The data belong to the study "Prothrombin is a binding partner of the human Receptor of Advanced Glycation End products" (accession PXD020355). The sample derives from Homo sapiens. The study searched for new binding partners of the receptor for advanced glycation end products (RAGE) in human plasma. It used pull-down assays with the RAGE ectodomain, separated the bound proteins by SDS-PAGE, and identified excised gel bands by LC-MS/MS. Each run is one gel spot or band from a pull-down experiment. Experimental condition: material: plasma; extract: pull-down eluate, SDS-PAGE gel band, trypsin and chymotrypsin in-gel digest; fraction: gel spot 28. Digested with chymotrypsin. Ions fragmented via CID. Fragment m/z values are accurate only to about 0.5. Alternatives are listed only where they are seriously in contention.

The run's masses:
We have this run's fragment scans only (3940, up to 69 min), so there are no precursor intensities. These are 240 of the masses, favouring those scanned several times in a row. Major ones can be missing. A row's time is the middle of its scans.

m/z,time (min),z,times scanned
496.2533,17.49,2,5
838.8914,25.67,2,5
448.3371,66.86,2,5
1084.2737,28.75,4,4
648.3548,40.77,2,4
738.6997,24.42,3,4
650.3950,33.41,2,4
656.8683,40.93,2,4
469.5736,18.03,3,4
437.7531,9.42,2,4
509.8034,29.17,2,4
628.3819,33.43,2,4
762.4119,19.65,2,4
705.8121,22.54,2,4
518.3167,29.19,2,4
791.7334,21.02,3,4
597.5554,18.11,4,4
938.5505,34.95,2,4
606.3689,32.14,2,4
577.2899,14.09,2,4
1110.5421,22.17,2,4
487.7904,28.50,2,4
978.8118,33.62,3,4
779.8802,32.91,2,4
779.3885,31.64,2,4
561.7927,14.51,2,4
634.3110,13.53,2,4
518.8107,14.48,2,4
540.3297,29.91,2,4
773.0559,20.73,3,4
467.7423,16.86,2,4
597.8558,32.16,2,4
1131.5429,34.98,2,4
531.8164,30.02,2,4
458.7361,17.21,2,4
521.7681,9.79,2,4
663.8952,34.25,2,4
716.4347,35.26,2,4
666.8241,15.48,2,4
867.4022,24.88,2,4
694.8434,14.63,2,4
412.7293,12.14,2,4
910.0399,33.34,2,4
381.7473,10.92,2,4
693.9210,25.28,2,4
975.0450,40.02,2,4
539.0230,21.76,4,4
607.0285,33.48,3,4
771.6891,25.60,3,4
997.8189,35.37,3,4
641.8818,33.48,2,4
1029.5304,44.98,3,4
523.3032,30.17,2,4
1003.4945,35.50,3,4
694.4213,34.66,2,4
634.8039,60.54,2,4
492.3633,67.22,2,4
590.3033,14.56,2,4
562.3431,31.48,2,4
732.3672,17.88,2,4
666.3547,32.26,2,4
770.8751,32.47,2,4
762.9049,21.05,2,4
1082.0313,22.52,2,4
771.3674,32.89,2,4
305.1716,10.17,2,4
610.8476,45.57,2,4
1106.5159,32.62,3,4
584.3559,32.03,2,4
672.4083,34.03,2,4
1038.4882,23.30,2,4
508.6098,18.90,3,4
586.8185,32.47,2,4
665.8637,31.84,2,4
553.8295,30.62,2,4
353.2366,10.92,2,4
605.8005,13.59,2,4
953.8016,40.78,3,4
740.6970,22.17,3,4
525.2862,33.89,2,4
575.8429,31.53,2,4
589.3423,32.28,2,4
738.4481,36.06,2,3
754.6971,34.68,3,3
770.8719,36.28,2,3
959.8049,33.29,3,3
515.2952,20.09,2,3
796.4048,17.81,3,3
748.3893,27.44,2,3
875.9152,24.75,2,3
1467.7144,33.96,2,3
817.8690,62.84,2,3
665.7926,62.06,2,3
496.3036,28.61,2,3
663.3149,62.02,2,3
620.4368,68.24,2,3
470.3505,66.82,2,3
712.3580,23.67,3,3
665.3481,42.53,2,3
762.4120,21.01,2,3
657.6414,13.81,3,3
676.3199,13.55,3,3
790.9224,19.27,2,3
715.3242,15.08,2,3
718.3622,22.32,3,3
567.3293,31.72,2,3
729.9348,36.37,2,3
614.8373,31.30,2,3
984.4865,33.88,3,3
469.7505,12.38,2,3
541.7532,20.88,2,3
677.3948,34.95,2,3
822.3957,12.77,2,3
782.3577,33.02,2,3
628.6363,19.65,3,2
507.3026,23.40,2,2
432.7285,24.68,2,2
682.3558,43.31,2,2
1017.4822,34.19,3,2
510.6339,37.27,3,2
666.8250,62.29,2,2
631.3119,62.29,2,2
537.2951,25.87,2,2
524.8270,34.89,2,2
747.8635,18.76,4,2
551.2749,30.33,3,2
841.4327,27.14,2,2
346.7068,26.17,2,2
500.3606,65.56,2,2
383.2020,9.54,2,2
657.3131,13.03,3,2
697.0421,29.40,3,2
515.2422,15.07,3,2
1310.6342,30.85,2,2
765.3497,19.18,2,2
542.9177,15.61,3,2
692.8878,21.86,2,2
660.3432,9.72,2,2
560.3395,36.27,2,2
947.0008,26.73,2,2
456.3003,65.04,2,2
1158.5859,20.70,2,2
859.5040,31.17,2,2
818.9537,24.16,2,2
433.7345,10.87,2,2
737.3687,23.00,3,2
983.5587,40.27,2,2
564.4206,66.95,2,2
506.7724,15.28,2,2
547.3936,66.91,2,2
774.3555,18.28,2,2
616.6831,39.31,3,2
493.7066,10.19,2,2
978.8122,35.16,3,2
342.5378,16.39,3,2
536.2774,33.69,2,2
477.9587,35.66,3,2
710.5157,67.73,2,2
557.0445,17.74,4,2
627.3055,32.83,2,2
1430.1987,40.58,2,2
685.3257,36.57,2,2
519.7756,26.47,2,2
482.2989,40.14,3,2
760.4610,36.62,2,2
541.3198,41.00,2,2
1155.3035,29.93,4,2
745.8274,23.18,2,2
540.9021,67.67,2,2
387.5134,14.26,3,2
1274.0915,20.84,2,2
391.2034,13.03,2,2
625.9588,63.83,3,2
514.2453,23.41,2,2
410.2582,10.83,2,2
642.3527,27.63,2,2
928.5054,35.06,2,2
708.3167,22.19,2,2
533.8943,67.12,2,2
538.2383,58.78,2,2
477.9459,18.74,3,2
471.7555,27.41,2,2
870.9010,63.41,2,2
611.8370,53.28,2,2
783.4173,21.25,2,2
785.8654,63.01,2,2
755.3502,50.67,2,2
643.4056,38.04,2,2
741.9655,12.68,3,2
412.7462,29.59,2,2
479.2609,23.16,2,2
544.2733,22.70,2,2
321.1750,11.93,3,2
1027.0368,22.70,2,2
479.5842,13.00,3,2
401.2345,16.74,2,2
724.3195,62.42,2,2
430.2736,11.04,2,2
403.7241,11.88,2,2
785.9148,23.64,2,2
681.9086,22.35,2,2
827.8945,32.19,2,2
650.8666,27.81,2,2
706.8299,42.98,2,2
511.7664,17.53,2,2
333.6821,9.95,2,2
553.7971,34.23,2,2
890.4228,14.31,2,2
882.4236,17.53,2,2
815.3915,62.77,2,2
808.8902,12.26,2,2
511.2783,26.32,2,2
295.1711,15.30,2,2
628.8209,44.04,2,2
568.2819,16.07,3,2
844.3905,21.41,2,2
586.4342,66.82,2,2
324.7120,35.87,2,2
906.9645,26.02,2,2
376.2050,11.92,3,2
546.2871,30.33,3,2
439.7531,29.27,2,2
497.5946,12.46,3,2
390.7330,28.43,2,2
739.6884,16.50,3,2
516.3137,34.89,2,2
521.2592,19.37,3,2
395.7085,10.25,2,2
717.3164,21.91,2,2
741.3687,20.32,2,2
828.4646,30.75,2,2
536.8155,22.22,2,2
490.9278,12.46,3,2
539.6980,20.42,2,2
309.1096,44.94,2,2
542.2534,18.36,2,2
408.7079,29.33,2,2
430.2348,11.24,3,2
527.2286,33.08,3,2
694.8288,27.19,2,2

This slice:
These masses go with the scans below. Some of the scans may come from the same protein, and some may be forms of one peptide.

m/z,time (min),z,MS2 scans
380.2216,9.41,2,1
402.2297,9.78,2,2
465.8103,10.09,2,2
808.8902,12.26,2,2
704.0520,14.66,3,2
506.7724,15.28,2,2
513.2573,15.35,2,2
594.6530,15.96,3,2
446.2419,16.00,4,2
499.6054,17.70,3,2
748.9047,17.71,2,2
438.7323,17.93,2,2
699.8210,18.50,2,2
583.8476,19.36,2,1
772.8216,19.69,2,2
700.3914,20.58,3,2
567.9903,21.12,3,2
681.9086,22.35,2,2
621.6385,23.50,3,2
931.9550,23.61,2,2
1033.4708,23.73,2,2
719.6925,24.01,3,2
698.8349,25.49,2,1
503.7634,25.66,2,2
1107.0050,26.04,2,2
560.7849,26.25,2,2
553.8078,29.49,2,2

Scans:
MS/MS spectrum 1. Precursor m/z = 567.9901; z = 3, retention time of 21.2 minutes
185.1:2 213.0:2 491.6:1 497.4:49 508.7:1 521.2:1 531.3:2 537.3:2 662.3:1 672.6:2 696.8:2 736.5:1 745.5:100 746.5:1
Assigned peaks:
745.5	y13(2+)
497.4	y13(3+)
213.0	b2
Putative IDs:
1. VLPNFEVKITPGKPY (60%)

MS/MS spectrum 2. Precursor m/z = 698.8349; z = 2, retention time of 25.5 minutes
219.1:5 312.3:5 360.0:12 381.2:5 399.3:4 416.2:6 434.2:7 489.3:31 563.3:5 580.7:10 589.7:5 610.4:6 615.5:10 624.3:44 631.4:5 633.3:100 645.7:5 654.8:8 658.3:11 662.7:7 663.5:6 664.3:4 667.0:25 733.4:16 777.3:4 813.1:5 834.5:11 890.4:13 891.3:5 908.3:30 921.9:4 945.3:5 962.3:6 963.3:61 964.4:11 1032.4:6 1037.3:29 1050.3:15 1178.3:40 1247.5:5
Assigned peaks:
219.1	y2
434.2	y4
563.3	y5
908.3	y8
1037.3	y9
360.0	b3
489.3	b4
733.4	b6
834.5	b7
963.3	b8
1050.3	b9
1178.3	b10
416.2	y4-18
890.4	y8-18
945.3	b8-18
1032.4	b9-18
1247.5	b11-18
964.4	b8 13C
Putative IDs:
1. YPVEPFTESQSL (99%)

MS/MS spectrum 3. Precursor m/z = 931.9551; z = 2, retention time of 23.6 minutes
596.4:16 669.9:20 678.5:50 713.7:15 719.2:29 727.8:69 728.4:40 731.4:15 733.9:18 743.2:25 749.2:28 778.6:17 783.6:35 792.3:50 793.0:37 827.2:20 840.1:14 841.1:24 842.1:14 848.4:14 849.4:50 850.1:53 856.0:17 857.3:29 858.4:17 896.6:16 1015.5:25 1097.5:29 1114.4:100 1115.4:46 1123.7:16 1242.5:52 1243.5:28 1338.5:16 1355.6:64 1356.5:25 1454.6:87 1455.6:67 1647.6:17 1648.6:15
Assigned peaks:
749.2	y6
848.4	y7
1647.6	y14
743.2	b6
857.3	b7
1015.5	b9
1114.4	b10
1242.5	b11
1355.6	b12
678.5	b12(2+)
1454.6	b13
727.8	b13(2+)
792.3	b14(2+)
849.4	b15(2+)
1338.5	b12-17
858.4	b7 13C
1115.4	b10 13C
1243.5	b11 13C
1356.5	b12 13C
1455.6	b13 13C
1648.6	y14 13C
Putative IDs:
1. SKHQDFNSAVQLVENF (99%)

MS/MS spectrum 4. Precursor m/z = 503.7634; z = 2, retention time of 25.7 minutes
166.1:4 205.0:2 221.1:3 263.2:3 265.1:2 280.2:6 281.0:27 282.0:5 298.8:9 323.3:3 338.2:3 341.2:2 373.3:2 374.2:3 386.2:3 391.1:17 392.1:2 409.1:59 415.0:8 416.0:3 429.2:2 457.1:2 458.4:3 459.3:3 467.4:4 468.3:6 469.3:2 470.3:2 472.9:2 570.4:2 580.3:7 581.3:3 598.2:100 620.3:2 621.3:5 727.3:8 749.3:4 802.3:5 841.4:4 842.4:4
Relative to scan 3, this peptide measures about 856.38 Da lighter. Recurring here: scan 3's y6. Moved by the same mass: scan 3's b11 to 386.2 (b4 here), b13 to 598.2 (b6 here).
Assigned peaks:
166.1	y1
280.2	y2
409.1	y3
621.3	y5
749.3	y6
386.2	b4
598.2	b6
727.3	b7
841.4	b8
263.2	y2-17
391.1	y3-18
580.3	b6-18
570.4	a6
Putative IDs:
1. SAVQLVENF (99%)

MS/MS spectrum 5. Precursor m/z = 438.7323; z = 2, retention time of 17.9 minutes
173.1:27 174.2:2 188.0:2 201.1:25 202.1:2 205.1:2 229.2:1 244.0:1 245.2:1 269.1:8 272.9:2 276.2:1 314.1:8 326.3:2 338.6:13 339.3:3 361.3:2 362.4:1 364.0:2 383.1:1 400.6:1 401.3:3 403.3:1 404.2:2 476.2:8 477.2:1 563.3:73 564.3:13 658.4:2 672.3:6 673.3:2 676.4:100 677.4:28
Assigned peaks:
205.1	y1
476.2	y3
563.3	y4
676.4	y5
338.6	y5(2+)
201.1	b2
314.1	b3
401.3	b4
672.3	b6
658.4	y5-18
173.1	a2
477.2	y3 13C
564.3	y4 13C
673.3	b6 13C
677.4	y5 13C
Putative IDs:
1. SLISDRW (99%)

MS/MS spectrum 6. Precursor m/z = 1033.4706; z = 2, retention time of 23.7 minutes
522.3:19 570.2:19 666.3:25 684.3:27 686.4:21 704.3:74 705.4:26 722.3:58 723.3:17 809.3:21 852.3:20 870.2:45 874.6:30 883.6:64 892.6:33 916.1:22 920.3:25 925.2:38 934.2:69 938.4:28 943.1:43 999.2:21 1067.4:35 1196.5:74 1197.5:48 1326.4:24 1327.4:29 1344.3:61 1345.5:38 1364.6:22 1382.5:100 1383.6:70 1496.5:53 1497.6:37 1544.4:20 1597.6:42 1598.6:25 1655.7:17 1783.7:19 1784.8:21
Assigned peaks:
570.2	y5
684.3	y6
870.2	y7
999.2	y8
1344.3	y11
1544.4	y13
522.3	b5
722.3	b7
809.3	b8
938.4	b9
1067.4	b10
1196.5	b11
1382.5	b12
1496.5	b13
1597.6	b14
1783.7	b16
943.1	b17(2+)
852.3	y7-18
1326.4	y11-18
1327.4	y11-17
704.3	b7-18
920.3	b9-18
1364.6	b12-18
705.4	b7-18 13C
723.3	b7 13C
1197.5	b11 13C
1345.5	y11 13C
1383.6	b12 13C
1497.6	b13 13C
1598.6	b14 13C
1784.8	b16 13C
Putative IDs:
1. AHSILTVSEEEWNTGETY (99%)

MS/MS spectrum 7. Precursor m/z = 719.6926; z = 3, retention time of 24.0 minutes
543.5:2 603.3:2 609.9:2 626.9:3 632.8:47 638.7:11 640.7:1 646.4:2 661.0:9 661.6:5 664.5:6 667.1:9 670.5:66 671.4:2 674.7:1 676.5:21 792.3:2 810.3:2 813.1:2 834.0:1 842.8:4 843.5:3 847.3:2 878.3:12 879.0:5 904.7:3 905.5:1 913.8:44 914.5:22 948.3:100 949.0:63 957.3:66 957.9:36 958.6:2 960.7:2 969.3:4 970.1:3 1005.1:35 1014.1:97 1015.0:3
Assigned peaks: no assignments
Putative IDs: no confident match

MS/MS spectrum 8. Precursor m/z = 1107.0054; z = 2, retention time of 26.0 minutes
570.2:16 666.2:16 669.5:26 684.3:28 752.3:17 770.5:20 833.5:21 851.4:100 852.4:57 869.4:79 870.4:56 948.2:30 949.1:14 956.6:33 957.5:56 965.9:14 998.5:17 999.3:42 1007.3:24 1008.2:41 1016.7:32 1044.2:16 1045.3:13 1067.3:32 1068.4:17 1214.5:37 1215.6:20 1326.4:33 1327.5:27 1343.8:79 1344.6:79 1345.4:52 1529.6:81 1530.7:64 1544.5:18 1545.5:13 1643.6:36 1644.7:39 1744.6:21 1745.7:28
Against scan 6, this peptide measures about 147.07 Da heavier. Shared peaks include that scan's y5, y6, y8 and y13. Shifted by that mass: that scan's b5 to 669.5 (b6 here), b7 to 869.4 (b8 here), b8 to 956.6 (b9 here), b10 to 1214.5 (b11 here), b11 to 1343.8 (b12 here).
Assigned peaks:
570.2	y5
684.3	y6
999.3	y8
1544.5	y13
669.5	b6
770.5	b7
869.4	b8
956.6	b9
1214.5	b11
1343.8	b12
1529.6	b13
1643.6	b14
1744.6	b15
965.9	b17(2+)
1016.7	b18(2+)
666.2	y6-18
752.3	b7-18
851.4	b8-18
852.4	b8-18 13C
1215.6	b11 13C
1530.7	b13 13C
1545.5	y13 13C
1644.7	b14 13C
1745.7	b15 13C
Putative IDs:
1. FAHSILTVSEEEWNTGETY (99%)

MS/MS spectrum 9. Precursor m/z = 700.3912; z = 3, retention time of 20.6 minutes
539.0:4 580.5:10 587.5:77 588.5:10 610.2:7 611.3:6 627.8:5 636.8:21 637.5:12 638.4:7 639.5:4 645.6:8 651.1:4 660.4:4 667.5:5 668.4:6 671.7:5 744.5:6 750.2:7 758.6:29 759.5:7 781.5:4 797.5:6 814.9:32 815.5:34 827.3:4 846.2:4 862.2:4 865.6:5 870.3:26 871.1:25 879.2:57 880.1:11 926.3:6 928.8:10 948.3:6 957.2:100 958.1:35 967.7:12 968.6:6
Assigned peaks:
539.0	y10(2+)
587.5	y11(2+)
636.8	y12(2+)
758.6	y14(2+)
814.9	y15(2+)
879.2	y16(2+)
928.8	y17(2+)
957.2	y18(2+)
827.3	b8
967.7	b19(2+)
645.6	b19(3+)
Putative IDs:
1. SVGVQLQDVPRGQVVKGSVF (99%)

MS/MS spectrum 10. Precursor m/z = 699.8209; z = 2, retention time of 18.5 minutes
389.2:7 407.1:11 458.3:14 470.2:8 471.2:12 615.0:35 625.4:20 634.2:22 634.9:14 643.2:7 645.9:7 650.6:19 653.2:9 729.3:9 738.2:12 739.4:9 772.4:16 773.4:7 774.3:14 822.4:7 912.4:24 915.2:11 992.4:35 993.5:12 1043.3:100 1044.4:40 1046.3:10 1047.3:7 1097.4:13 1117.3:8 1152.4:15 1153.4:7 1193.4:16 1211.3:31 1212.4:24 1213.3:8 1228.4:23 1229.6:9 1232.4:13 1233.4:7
Assigned peaks:
407.1	y3
774.3	y6
1043.3	y9
1228.4	y11
615.0	y11(2+)
650.6	y12(2+)
625.4	b7
772.4	b8
992.4	b10
1152.4	b11
634.2	b12(2+)
389.2	y3-18
773.4	b8 13C
993.5	b10 13C
1044.4	y9 13C
1229.6	y11 13C
Putative IDs:
1. VAGKPGDFGYC(cam)DL (99%)

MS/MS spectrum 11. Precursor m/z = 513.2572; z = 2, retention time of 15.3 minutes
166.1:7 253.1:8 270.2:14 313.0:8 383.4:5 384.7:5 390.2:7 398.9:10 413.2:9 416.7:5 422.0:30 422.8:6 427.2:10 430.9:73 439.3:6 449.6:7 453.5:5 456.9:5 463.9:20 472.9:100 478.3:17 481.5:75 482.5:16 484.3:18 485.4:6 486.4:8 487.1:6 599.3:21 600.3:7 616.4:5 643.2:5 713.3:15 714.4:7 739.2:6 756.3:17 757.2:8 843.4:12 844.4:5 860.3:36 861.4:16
Assigned peaks:
166.1	y1
313.0	y2
427.2	y3
643.2	y5
756.3	y6
456.9	y7(2+)
270.2	b2
383.4	b3
484.3	b4
599.3	b5
713.3	b6
860.3	b7
430.9	b7(2+)
739.2	y6-17
253.1	b2-17
843.4	b7-17
485.4	b4 13C
600.3	b5 13C
714.4	b6 13C
757.2	y6 13C
844.4	b7-17 13C
861.4	b7 13C
Putative IDs:
1. IRITDNM(ox)F (99%)

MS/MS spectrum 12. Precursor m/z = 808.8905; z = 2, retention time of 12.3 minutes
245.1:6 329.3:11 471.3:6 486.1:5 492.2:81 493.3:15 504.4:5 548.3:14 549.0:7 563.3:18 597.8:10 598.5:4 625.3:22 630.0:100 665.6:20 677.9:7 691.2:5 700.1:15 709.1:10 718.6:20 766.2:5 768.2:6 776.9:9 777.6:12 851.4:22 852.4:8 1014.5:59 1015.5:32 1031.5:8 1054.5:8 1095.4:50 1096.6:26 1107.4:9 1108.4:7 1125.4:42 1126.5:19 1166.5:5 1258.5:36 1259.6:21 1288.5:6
Assigned peaks:
492.2	y4
563.3	y5
691.2	y6
1014.5	y9
1258.5	y11
630.0	y11(2+)
665.6	y12(2+)
709.1	y13(2+)
1054.5	b10
1125.4	b11
718.6	b14(2+)
1107.4	b11-18
700.1	b7 or y13-18(2+)
493.3	y4 13C
1015.5	y9 13C
1126.5	b11 13C
1259.6	y11 13C
Putative IDs:
1. VTSAPM(ox)PEPQAPGRY (98%)

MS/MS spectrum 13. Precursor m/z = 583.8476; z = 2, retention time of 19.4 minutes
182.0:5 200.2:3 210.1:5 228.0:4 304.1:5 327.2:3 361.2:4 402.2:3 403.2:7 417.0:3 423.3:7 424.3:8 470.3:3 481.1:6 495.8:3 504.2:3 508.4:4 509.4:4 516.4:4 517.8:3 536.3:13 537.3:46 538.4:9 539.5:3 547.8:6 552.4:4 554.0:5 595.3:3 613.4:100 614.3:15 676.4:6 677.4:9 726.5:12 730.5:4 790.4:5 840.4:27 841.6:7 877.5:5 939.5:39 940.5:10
Assigned peaks:
304.1	y2
403.2	y3
516.4	y4
613.4	y5
726.5	y6
840.4	y7
939.5	y8
470.3	y8(2+)
228.0	b2
327.2	b3
595.3	y5-18
210.1	b2-18
423.3	b4-18
424.3	b4-17
536.3	b5-18
537.3	b5-17
200.2	a2
538.4	b5-17 13C
614.3	y5 13C
841.6	y7 13C
940.5	y8 13C
Putative IDs:
1. QVVNLPIVER (50%)
2. QVVNLPLVER (50%)

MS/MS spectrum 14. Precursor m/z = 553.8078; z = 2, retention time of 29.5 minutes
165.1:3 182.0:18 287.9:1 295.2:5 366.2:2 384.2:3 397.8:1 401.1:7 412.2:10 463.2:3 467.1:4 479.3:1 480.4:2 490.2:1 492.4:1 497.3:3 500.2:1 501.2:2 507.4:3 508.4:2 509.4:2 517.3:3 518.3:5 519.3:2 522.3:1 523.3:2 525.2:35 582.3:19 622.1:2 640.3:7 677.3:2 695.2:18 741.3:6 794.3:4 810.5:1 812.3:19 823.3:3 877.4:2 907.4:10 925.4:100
Assigned peaks:
182.0	y1
295.2	y2
467.1	y4
582.3	y5
695.2	y6
823.3	y8
412.2	b5
525.2	b6
640.3	b7
741.3	b8
812.3	b9
925.4	b10
677.3	y6-18
507.4	b6-18
622.1	b7-18
794.3	b9-18
907.4	b10-18
384.2	a5
497.3	a6
Putative IDs:
1. VALGALDTALY (99%)

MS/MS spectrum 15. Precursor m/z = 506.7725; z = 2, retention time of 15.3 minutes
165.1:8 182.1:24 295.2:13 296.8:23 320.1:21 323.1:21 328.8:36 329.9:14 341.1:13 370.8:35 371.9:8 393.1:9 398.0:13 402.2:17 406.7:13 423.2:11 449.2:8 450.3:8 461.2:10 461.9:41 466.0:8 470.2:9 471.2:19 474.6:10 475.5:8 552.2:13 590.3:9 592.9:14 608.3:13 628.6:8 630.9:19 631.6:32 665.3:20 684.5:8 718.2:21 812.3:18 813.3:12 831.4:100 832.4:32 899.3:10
Assigned peaks:
182.1	y1
295.2	y2
423.2	y3
552.2	y4
665.3	y5
812.3	y6
406.7	y6(2+)
899.3	y7
450.3	y7(2+)
461.2	b4
590.3	b5
718.2	b6
831.4	b7
165.1	y1-17
320.1	a3
832.4	b7 13C
Putative IDs:
1. ISM(ox)LEKIY (99%)

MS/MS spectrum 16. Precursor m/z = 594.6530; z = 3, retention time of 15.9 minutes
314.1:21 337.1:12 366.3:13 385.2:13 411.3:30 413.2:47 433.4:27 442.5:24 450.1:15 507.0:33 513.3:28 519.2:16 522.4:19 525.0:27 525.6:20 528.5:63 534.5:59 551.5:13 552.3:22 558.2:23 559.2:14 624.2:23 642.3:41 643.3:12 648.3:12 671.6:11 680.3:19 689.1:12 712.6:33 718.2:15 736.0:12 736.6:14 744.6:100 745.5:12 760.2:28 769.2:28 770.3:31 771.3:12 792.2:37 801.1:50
Assigned peaks:
552.3	y4
450.1	y7(2+)
507.0	y8(2+)
513.3	b4
642.3	b5
770.3	b6
442.5	b7(2+)
411.3	b10(3+)
680.3	b11(2+)
744.6	b12(2+)
801.1	b13(2+)
534.5	b13(3+)
648.3	y5-17
643.3	b5 13C
771.3	b6 13C
Putative IDs:
1. ERNIEKISM(ox)LEKIY (99%)

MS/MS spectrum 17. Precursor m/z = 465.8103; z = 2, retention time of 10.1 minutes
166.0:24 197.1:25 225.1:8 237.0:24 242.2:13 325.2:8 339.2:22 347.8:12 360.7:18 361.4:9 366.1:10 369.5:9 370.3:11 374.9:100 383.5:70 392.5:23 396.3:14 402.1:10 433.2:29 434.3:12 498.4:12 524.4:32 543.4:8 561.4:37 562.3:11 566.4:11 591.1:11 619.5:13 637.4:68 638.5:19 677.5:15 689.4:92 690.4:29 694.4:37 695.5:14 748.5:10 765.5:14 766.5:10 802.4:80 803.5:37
Assigned peaks:
166.0	y1
237.0	y2
433.2	y4
561.4	y5
689.4	y6
802.4	y7
242.2	b2
370.3	b3
498.4	b4
694.4	b6
347.8	b6(2+)
765.5	b7
383.5	b7(2+)
225.1	b2-17
677.5	b6-17
748.5	b7-17
562.3	y5 13C
690.4	y6 13C
695.5	b6 13C
803.5	y7 13C
Putative IDs:
1. KLKKPVAF (99%)

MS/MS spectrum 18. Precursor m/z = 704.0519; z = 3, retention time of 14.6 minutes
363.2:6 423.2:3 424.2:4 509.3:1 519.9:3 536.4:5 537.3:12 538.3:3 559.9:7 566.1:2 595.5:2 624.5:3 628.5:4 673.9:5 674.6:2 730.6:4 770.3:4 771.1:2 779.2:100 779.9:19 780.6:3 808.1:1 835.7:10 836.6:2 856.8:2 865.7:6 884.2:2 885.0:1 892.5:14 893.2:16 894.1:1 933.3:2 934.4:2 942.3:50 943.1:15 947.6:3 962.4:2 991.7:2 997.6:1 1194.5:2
Assigned peaks:
363.2	y3
962.4	y8
559.9	y9(2+)
624.5	y10(2+)
673.9	y11(2+)
730.6	y12(2+)
779.2	y13(2+)
519.9	y13(3+)
835.7	y14(2+)
892.5	y15(2+)
595.5	y15(3+)
942.3	y16(2+)
628.5	y16(3+)
423.2	b4-18
424.2	b4-17
536.4	b5-18
537.3	b5-17
538.3	b5-17 13C
Putative IDs:
1. QVVNLPIVERPVC(cam)KDSTR (99%)

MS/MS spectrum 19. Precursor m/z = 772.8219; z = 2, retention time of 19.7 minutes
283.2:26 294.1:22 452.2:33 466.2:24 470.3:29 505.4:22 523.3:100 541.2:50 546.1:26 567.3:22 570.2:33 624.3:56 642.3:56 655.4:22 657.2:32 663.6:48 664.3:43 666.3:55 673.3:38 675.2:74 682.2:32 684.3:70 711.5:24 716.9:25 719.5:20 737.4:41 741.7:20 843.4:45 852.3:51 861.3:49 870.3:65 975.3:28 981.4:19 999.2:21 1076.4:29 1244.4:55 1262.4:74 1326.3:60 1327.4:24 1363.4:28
Compared with scan 6, this peptide measures about 521.30 Da lighter. Recurring here: scan 6's y5, y6, y7 and y8. Moved by the same mass: that scan's b10 to 546.1 (b5 here), b11 to 675.2 (b6 here), b12 to 861.3 (b7 here), b13 to 975.3 (b8 here), b14 to 1076.4 (b9 here).
Assigned peaks:
283.2	y2
570.2	y5
684.3	y6
870.3	y7
999.2	y8
546.1	b5
675.2	b6
861.3	b7
975.3	b8
1076.4	b9
1262.4	b11
1363.4	b12
981.4	y8-18
657.2	b6-18
1244.4	b11-18
Putative IDs:
1. TVSEEEWNTGETY (99%)

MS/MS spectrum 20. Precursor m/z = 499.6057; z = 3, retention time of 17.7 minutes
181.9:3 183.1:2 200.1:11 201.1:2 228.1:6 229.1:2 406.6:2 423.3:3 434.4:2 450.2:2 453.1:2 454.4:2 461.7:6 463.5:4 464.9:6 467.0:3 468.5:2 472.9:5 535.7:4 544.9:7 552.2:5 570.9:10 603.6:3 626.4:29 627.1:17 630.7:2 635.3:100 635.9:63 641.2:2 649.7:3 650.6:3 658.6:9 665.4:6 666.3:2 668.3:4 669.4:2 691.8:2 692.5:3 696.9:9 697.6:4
Compared with scan 16, this peptide measures about 285.14 Da lighter. Shared peaks include that scan's y4. Shifted by that mass, divided by the ion's charge: that scan's b4 to 228.1 (b2 here), b13(2+) to 658.6 (b11(2+) here).
Assigned peaks:
181.9	y1
423.3	y3
552.2	y4
665.4	y5
570.9	y9(2+)
635.3	y10(2+)
691.8	y11(2+)
228.1	b2
658.6	b11(2+)
626.4	y10-18(2+)
200.1	a2
666.3	y5 13C
Putative IDs:
1. NIEKISM(ox)LEKIY (99%)

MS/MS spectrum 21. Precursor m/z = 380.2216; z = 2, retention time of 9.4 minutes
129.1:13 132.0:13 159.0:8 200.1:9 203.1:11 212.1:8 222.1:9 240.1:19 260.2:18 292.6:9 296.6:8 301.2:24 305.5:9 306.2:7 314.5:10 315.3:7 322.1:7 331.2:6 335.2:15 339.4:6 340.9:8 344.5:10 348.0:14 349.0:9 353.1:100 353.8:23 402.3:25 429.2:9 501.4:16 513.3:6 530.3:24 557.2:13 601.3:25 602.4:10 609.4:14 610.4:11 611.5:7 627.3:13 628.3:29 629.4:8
Assigned peaks:
132.0	y1
203.1	y2
331.2	y3
402.3	y4
530.3	y5
601.3	y6
301.2	y6(2+)
159.0	b2
429.2	b5
557.2	b6
628.3	b7
513.3	y5-17
212.1	b3-18
602.4	y6 13C
629.4	b7 13C
Putative IDs:
1. ASAQAKAL (99%)

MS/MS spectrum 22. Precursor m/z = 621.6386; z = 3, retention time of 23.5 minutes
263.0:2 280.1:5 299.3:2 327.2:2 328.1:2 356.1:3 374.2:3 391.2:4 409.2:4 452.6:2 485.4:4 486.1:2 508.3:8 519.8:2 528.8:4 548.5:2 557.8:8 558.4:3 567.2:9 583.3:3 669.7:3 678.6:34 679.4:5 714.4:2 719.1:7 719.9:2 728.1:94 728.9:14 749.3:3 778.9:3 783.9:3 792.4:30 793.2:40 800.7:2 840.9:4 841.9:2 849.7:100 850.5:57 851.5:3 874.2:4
The same neutral mass as scan 3, in a different charge state and at about the same time. The peaks in common include that scan's b12(2+), b13(2+), b14(2+), b15(2+) and y6.
Assigned peaks:
280.1	y2
409.2	y3
749.3	y6
557.8	b10(2+)
678.6	b12(2+)
728.1	b13(2+)
792.4	b14(2+)
849.7	b15(2+)
391.2	y3-18
Putative IDs:
1. SKHQDFNSAVQLVENF (90%)

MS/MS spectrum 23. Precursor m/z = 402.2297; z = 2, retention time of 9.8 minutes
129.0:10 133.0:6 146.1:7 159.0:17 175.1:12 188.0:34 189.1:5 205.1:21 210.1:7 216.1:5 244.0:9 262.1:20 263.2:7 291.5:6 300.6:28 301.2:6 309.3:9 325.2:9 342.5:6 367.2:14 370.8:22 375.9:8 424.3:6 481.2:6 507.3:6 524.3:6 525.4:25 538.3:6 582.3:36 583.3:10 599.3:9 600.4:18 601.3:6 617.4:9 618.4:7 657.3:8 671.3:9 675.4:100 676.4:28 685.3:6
Assigned peaks:
205.1	y1
262.1	y2
675.4	y6
599.3	b6
244.0	y2-18
600.4	y5-18
657.3	y6-18
325.2	b3-17
424.3	b4-17
524.3	b5-18
525.4	b5-17
582.3	b6-17
159.0	immonium W
583.3	b6-17 13C
676.4	y6 13C
Putative IDs:
1. KGRVTGW (99%)

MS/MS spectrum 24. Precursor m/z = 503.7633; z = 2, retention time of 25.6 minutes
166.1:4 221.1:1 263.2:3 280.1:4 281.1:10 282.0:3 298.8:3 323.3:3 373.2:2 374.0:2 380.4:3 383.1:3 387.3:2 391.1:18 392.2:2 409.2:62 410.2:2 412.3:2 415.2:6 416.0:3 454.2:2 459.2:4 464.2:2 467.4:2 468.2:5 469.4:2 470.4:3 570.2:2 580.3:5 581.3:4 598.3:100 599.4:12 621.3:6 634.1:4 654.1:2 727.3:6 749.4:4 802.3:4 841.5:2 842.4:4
The same precursor as scan 4 and at about the same time. Recurring here: scan 4's b6, b7, b8, y1, y2, y3, y5 and y6.
Assigned peaks:
166.1	y1
280.1	y2
409.2	y3
621.3	y5
749.4	y6
598.3	b6
727.3	b7
841.5	b8
263.2	y2-17
391.1	y3-18
580.3	b6-18
410.2	y3 13C
599.4	b6 13C
Putative IDs:
1. SAVQLVENF (99%)

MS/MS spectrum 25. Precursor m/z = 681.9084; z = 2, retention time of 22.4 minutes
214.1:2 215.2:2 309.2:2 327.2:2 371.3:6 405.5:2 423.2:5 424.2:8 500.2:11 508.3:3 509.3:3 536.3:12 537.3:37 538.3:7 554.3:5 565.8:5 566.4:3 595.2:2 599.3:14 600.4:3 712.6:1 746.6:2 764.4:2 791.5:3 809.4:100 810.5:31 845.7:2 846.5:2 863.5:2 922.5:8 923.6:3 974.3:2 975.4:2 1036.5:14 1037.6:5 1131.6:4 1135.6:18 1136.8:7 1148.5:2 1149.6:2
Assigned peaks:
371.3	y3
500.2	y4
599.3	y5
809.4	y7
922.5	y8
1036.5	y9
1135.6	y10
327.2	b3
554.3	b5
764.4	b7
863.5	b8
1148.5	b10
791.5	y7-18
309.2	b3-18
423.2	b4-18
424.2	b4-17
536.3	b5-18
537.3	b5-17
846.5	b8-17
1131.6	b10-17
538.3	b5-17 13C
600.4	y5 13C
810.5	y7 13C
923.6	y8 13C
1037.6	y9 13C
1136.8	y10 13C
1149.6	b10 13C
Putative IDs:
1. QVVNLPIVERPV (50%)
2. QVVNLPLVERPV (50%)

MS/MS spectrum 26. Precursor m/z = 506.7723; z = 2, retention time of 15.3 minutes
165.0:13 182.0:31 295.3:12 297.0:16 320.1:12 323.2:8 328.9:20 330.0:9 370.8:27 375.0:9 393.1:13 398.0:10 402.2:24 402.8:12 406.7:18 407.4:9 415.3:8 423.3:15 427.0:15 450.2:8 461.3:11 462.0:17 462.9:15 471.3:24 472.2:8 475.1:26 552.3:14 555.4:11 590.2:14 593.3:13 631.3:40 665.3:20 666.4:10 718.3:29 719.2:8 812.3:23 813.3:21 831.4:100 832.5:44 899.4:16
The same precursor as scan 15 and at about the same time. Recurring here: scan 15's y1, y3, y4, y5, y6, y6(2+), y7 and y7(2+).
Assigned peaks:
182.0	y1
423.3	y3
552.3	y4
665.3	y5
812.3	y6
406.7	y6(2+)
899.4	y7
450.2	y7(2+)
590.2	b5
718.3	b6
831.4	b7
320.1	a3
666.4	y5 13C
719.2	b6 13C
832.5	b7 13C
Putative IDs:
1. ISM(ox)LEKIY (99%)

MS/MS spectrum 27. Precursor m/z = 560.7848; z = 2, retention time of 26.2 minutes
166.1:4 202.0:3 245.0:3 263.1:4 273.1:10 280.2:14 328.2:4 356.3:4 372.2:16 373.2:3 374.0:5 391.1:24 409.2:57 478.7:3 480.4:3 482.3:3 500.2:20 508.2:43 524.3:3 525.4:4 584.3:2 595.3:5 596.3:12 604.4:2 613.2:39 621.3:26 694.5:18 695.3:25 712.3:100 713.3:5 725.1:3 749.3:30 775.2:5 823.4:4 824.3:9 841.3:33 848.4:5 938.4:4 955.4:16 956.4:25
Relative to scan 4, this peptide measures about 114.04 Da heavier. Shared peaks include that scan's y1, y2, y3, y5 and y6. Moved by the same mass: scan 4's b4 to 500.2 (b5 here), b6 to 712.3 (b7 here), b7 to 841.3 (b8 here), b8 to 955.4 (b9 here).
Assigned peaks:
166.1	y1
280.2	y2
409.2	y3
508.2	y4
621.3	y5
749.3	y6
848.4	y7
202.0	b2
273.1	b3
372.2	b4
500.2	b5
613.2	b6
712.3	b7
841.3	b8
955.4	b9
263.1	y2-17
391.1	y3-18
482.3	b5-18
595.3	b6-18
596.3	b6-17
694.5	b7-18
695.3	b7-17
823.4	b8-18
824.3	b8-17
938.4	b9-17
245.0	a3
373.2	b4 13C
713.3	b7 13C
Putative IDs:
1. NSAVQLVENF (99%)

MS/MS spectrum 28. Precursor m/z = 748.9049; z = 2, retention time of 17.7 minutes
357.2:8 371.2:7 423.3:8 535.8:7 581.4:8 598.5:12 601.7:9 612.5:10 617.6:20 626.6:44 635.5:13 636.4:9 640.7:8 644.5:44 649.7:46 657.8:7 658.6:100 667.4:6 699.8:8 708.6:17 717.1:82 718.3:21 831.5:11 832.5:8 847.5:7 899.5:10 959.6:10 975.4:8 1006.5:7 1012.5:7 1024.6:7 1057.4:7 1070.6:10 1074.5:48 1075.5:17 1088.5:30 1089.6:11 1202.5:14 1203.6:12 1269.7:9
Same neutral mass as scan 20, at another charge and at about the same time. Recurring here: that scan's b11(2+), y3 and y10(2+).
Assigned peaks:
423.3	y3
899.5	y7
1012.5	y8
1269.7	y10
635.5	y10(2+)
357.2	b3
598.5	b5
1074.5	b9
1202.5	b10
601.7	b10(2+)
658.6	b11(2+)
626.6	y10-18(2+)
581.4	b5-17
667.4	b6-18
1057.4	b9-17
1075.5	b9 13C
1203.6	b10 13C
Putative IDs:
1. NIEKISM(ox)LEKIY (99%)

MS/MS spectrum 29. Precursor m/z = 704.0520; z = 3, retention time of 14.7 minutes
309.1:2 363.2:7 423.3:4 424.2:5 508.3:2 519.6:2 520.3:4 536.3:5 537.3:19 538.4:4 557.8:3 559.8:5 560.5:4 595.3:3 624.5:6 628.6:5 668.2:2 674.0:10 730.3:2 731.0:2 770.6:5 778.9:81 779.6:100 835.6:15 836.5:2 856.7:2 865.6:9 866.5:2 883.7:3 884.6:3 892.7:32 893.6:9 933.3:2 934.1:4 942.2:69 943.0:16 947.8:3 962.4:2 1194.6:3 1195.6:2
Same precursor as scan 18 and at about the same time. Recurring here: that scan's y9(2+), y10(2+), y11(2+), y12(2+), y13(2+), y14(2+), y15(2+) and y16(2+).
Assigned peaks:
363.2	y3
962.4	y8
559.8	y9(2+)
624.5	y10(2+)
674.0	y11(2+)
730.3	y12(2+)
778.9	y13(2+)
835.6	y14(2+)
892.7	y15(2+)
942.2	y16(2+)
309.1	b3-18
423.3	b4-18
536.3	b5-18
537.3	b5-17
865.6	b15-18(2+) or y7
538.4	b5-17 13C
Putative IDs:
1. QVVNLPIVERPVC(cam)KDSTR (99%)

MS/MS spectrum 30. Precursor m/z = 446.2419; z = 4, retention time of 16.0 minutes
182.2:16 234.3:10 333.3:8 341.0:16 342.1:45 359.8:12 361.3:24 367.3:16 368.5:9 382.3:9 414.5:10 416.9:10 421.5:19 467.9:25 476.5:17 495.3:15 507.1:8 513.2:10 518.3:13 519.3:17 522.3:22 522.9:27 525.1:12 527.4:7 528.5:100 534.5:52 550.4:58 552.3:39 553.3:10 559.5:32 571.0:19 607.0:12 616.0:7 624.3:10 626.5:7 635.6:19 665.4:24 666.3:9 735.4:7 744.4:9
The same neutral mass as scan 16, at another charge and at about the same time. Shared peaks include scan 16's b4, b12(2+), b13(3+), y4 and y8(2+).
Assigned peaks:
182.2	y1
552.3	y4
665.4	y5
333.3	y5(2+)
507.1	y8(2+)
571.0	y9(2+)
635.6	y10(2+)
513.2	b4
559.5	b9(2+)
616.0	b10(2+)
744.4	b12(2+)
534.5	b13(3+)
626.5	y10-18(2+)
495.3	b4-18
624.3	b5-18
550.4	b9-18(2+)
607.0	b10-18(2+)
735.4	b12-18(2+)
553.3	y4 13C
666.3	y5 13C
Putative IDs:
1. ERNIEKISM(ox)LEKIY (99%)

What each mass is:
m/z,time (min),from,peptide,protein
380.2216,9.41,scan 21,ASAQAKAL,F2
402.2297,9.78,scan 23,KGRVTGW,F2
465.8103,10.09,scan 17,KLKKPVAF,F2
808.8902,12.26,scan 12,VTSAPM(ox)PEPQAPGRY,IGHM (or a close relative)
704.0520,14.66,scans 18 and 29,QVVNLPIVERPVC(cam)KDSTR,F2
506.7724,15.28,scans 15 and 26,ISM(ox)LEKIY,F2
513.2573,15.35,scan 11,IRITDNM(ox)F,F2
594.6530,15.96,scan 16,ERNIEKISM(ox)LEKIY,F2
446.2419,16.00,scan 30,ERNIEKISM(ox)LEKIY,F2
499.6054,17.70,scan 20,NIEKISM(ox)LEKIY,F2
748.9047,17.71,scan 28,NIEKISM(ox)LEKIY,F2
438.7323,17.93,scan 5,SLISDRW,F2
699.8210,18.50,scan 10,VAGKPGDFGYC(cam)DL,F2
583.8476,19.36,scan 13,QVVNLPIVER (I or L uncertain),F2
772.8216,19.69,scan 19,TVSEEEWNTGETY,IGHM
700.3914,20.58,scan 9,SVGVQLQDVPRGQVVKGSVF,C4A (or a close relative)
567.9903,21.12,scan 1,VLPNFEVKITPGKPY (uncertain),"C4A (or a close relative), if the peptide is right"
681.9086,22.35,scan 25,QVVNLPIVERPV (I or L uncertain),F2
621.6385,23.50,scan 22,SKHQDFNSAVQLVENF,F2
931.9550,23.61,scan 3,SKHQDFNSAVQLVENF,F2
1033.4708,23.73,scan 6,AHSILTVSEEEWNTGETY,IGHM
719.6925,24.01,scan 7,not assigned,-
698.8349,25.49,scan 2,YPVEPFTESQSL,"CSN2 of Bos taurus, a contaminant"
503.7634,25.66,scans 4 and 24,SAVQLVENF,F2
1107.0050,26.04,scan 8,FAHSILTVSEEEWNTGETY,IGHM
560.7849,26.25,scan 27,NSAVQLVENF,F2
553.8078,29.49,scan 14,VALGALDTALY,C4A (or a close relative)

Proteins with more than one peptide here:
- Scans 3, 4, 5, 10, 11, 13, 15, 16, 17, 18, 20, 21, 22, 23, 24, 25, 26, 27, 28, 29 and 30: 15 peptides of Prothrombin (F2, P00734). These scans cover residues 238-261, 276-288, 394-400, 435-448, 467-474, 498-504 and 524-549 of its 622 residues.
- Scans 6, 8, 12 and 19: 4 peptides of Immunoglobulin heavy constant mu (IGHM, P01871). These scans cover residues 378-411 of its 474 residues. 1 of the peptides could also come from a close relative.
- Scans 9 and 14: 2 peptides of Complement C4-A (C4A, P0C0L4). These scans cover residues 38-57 and 599-609 of its 1744 residues. Each could also come from a close relative. Scan 1 may belong here too.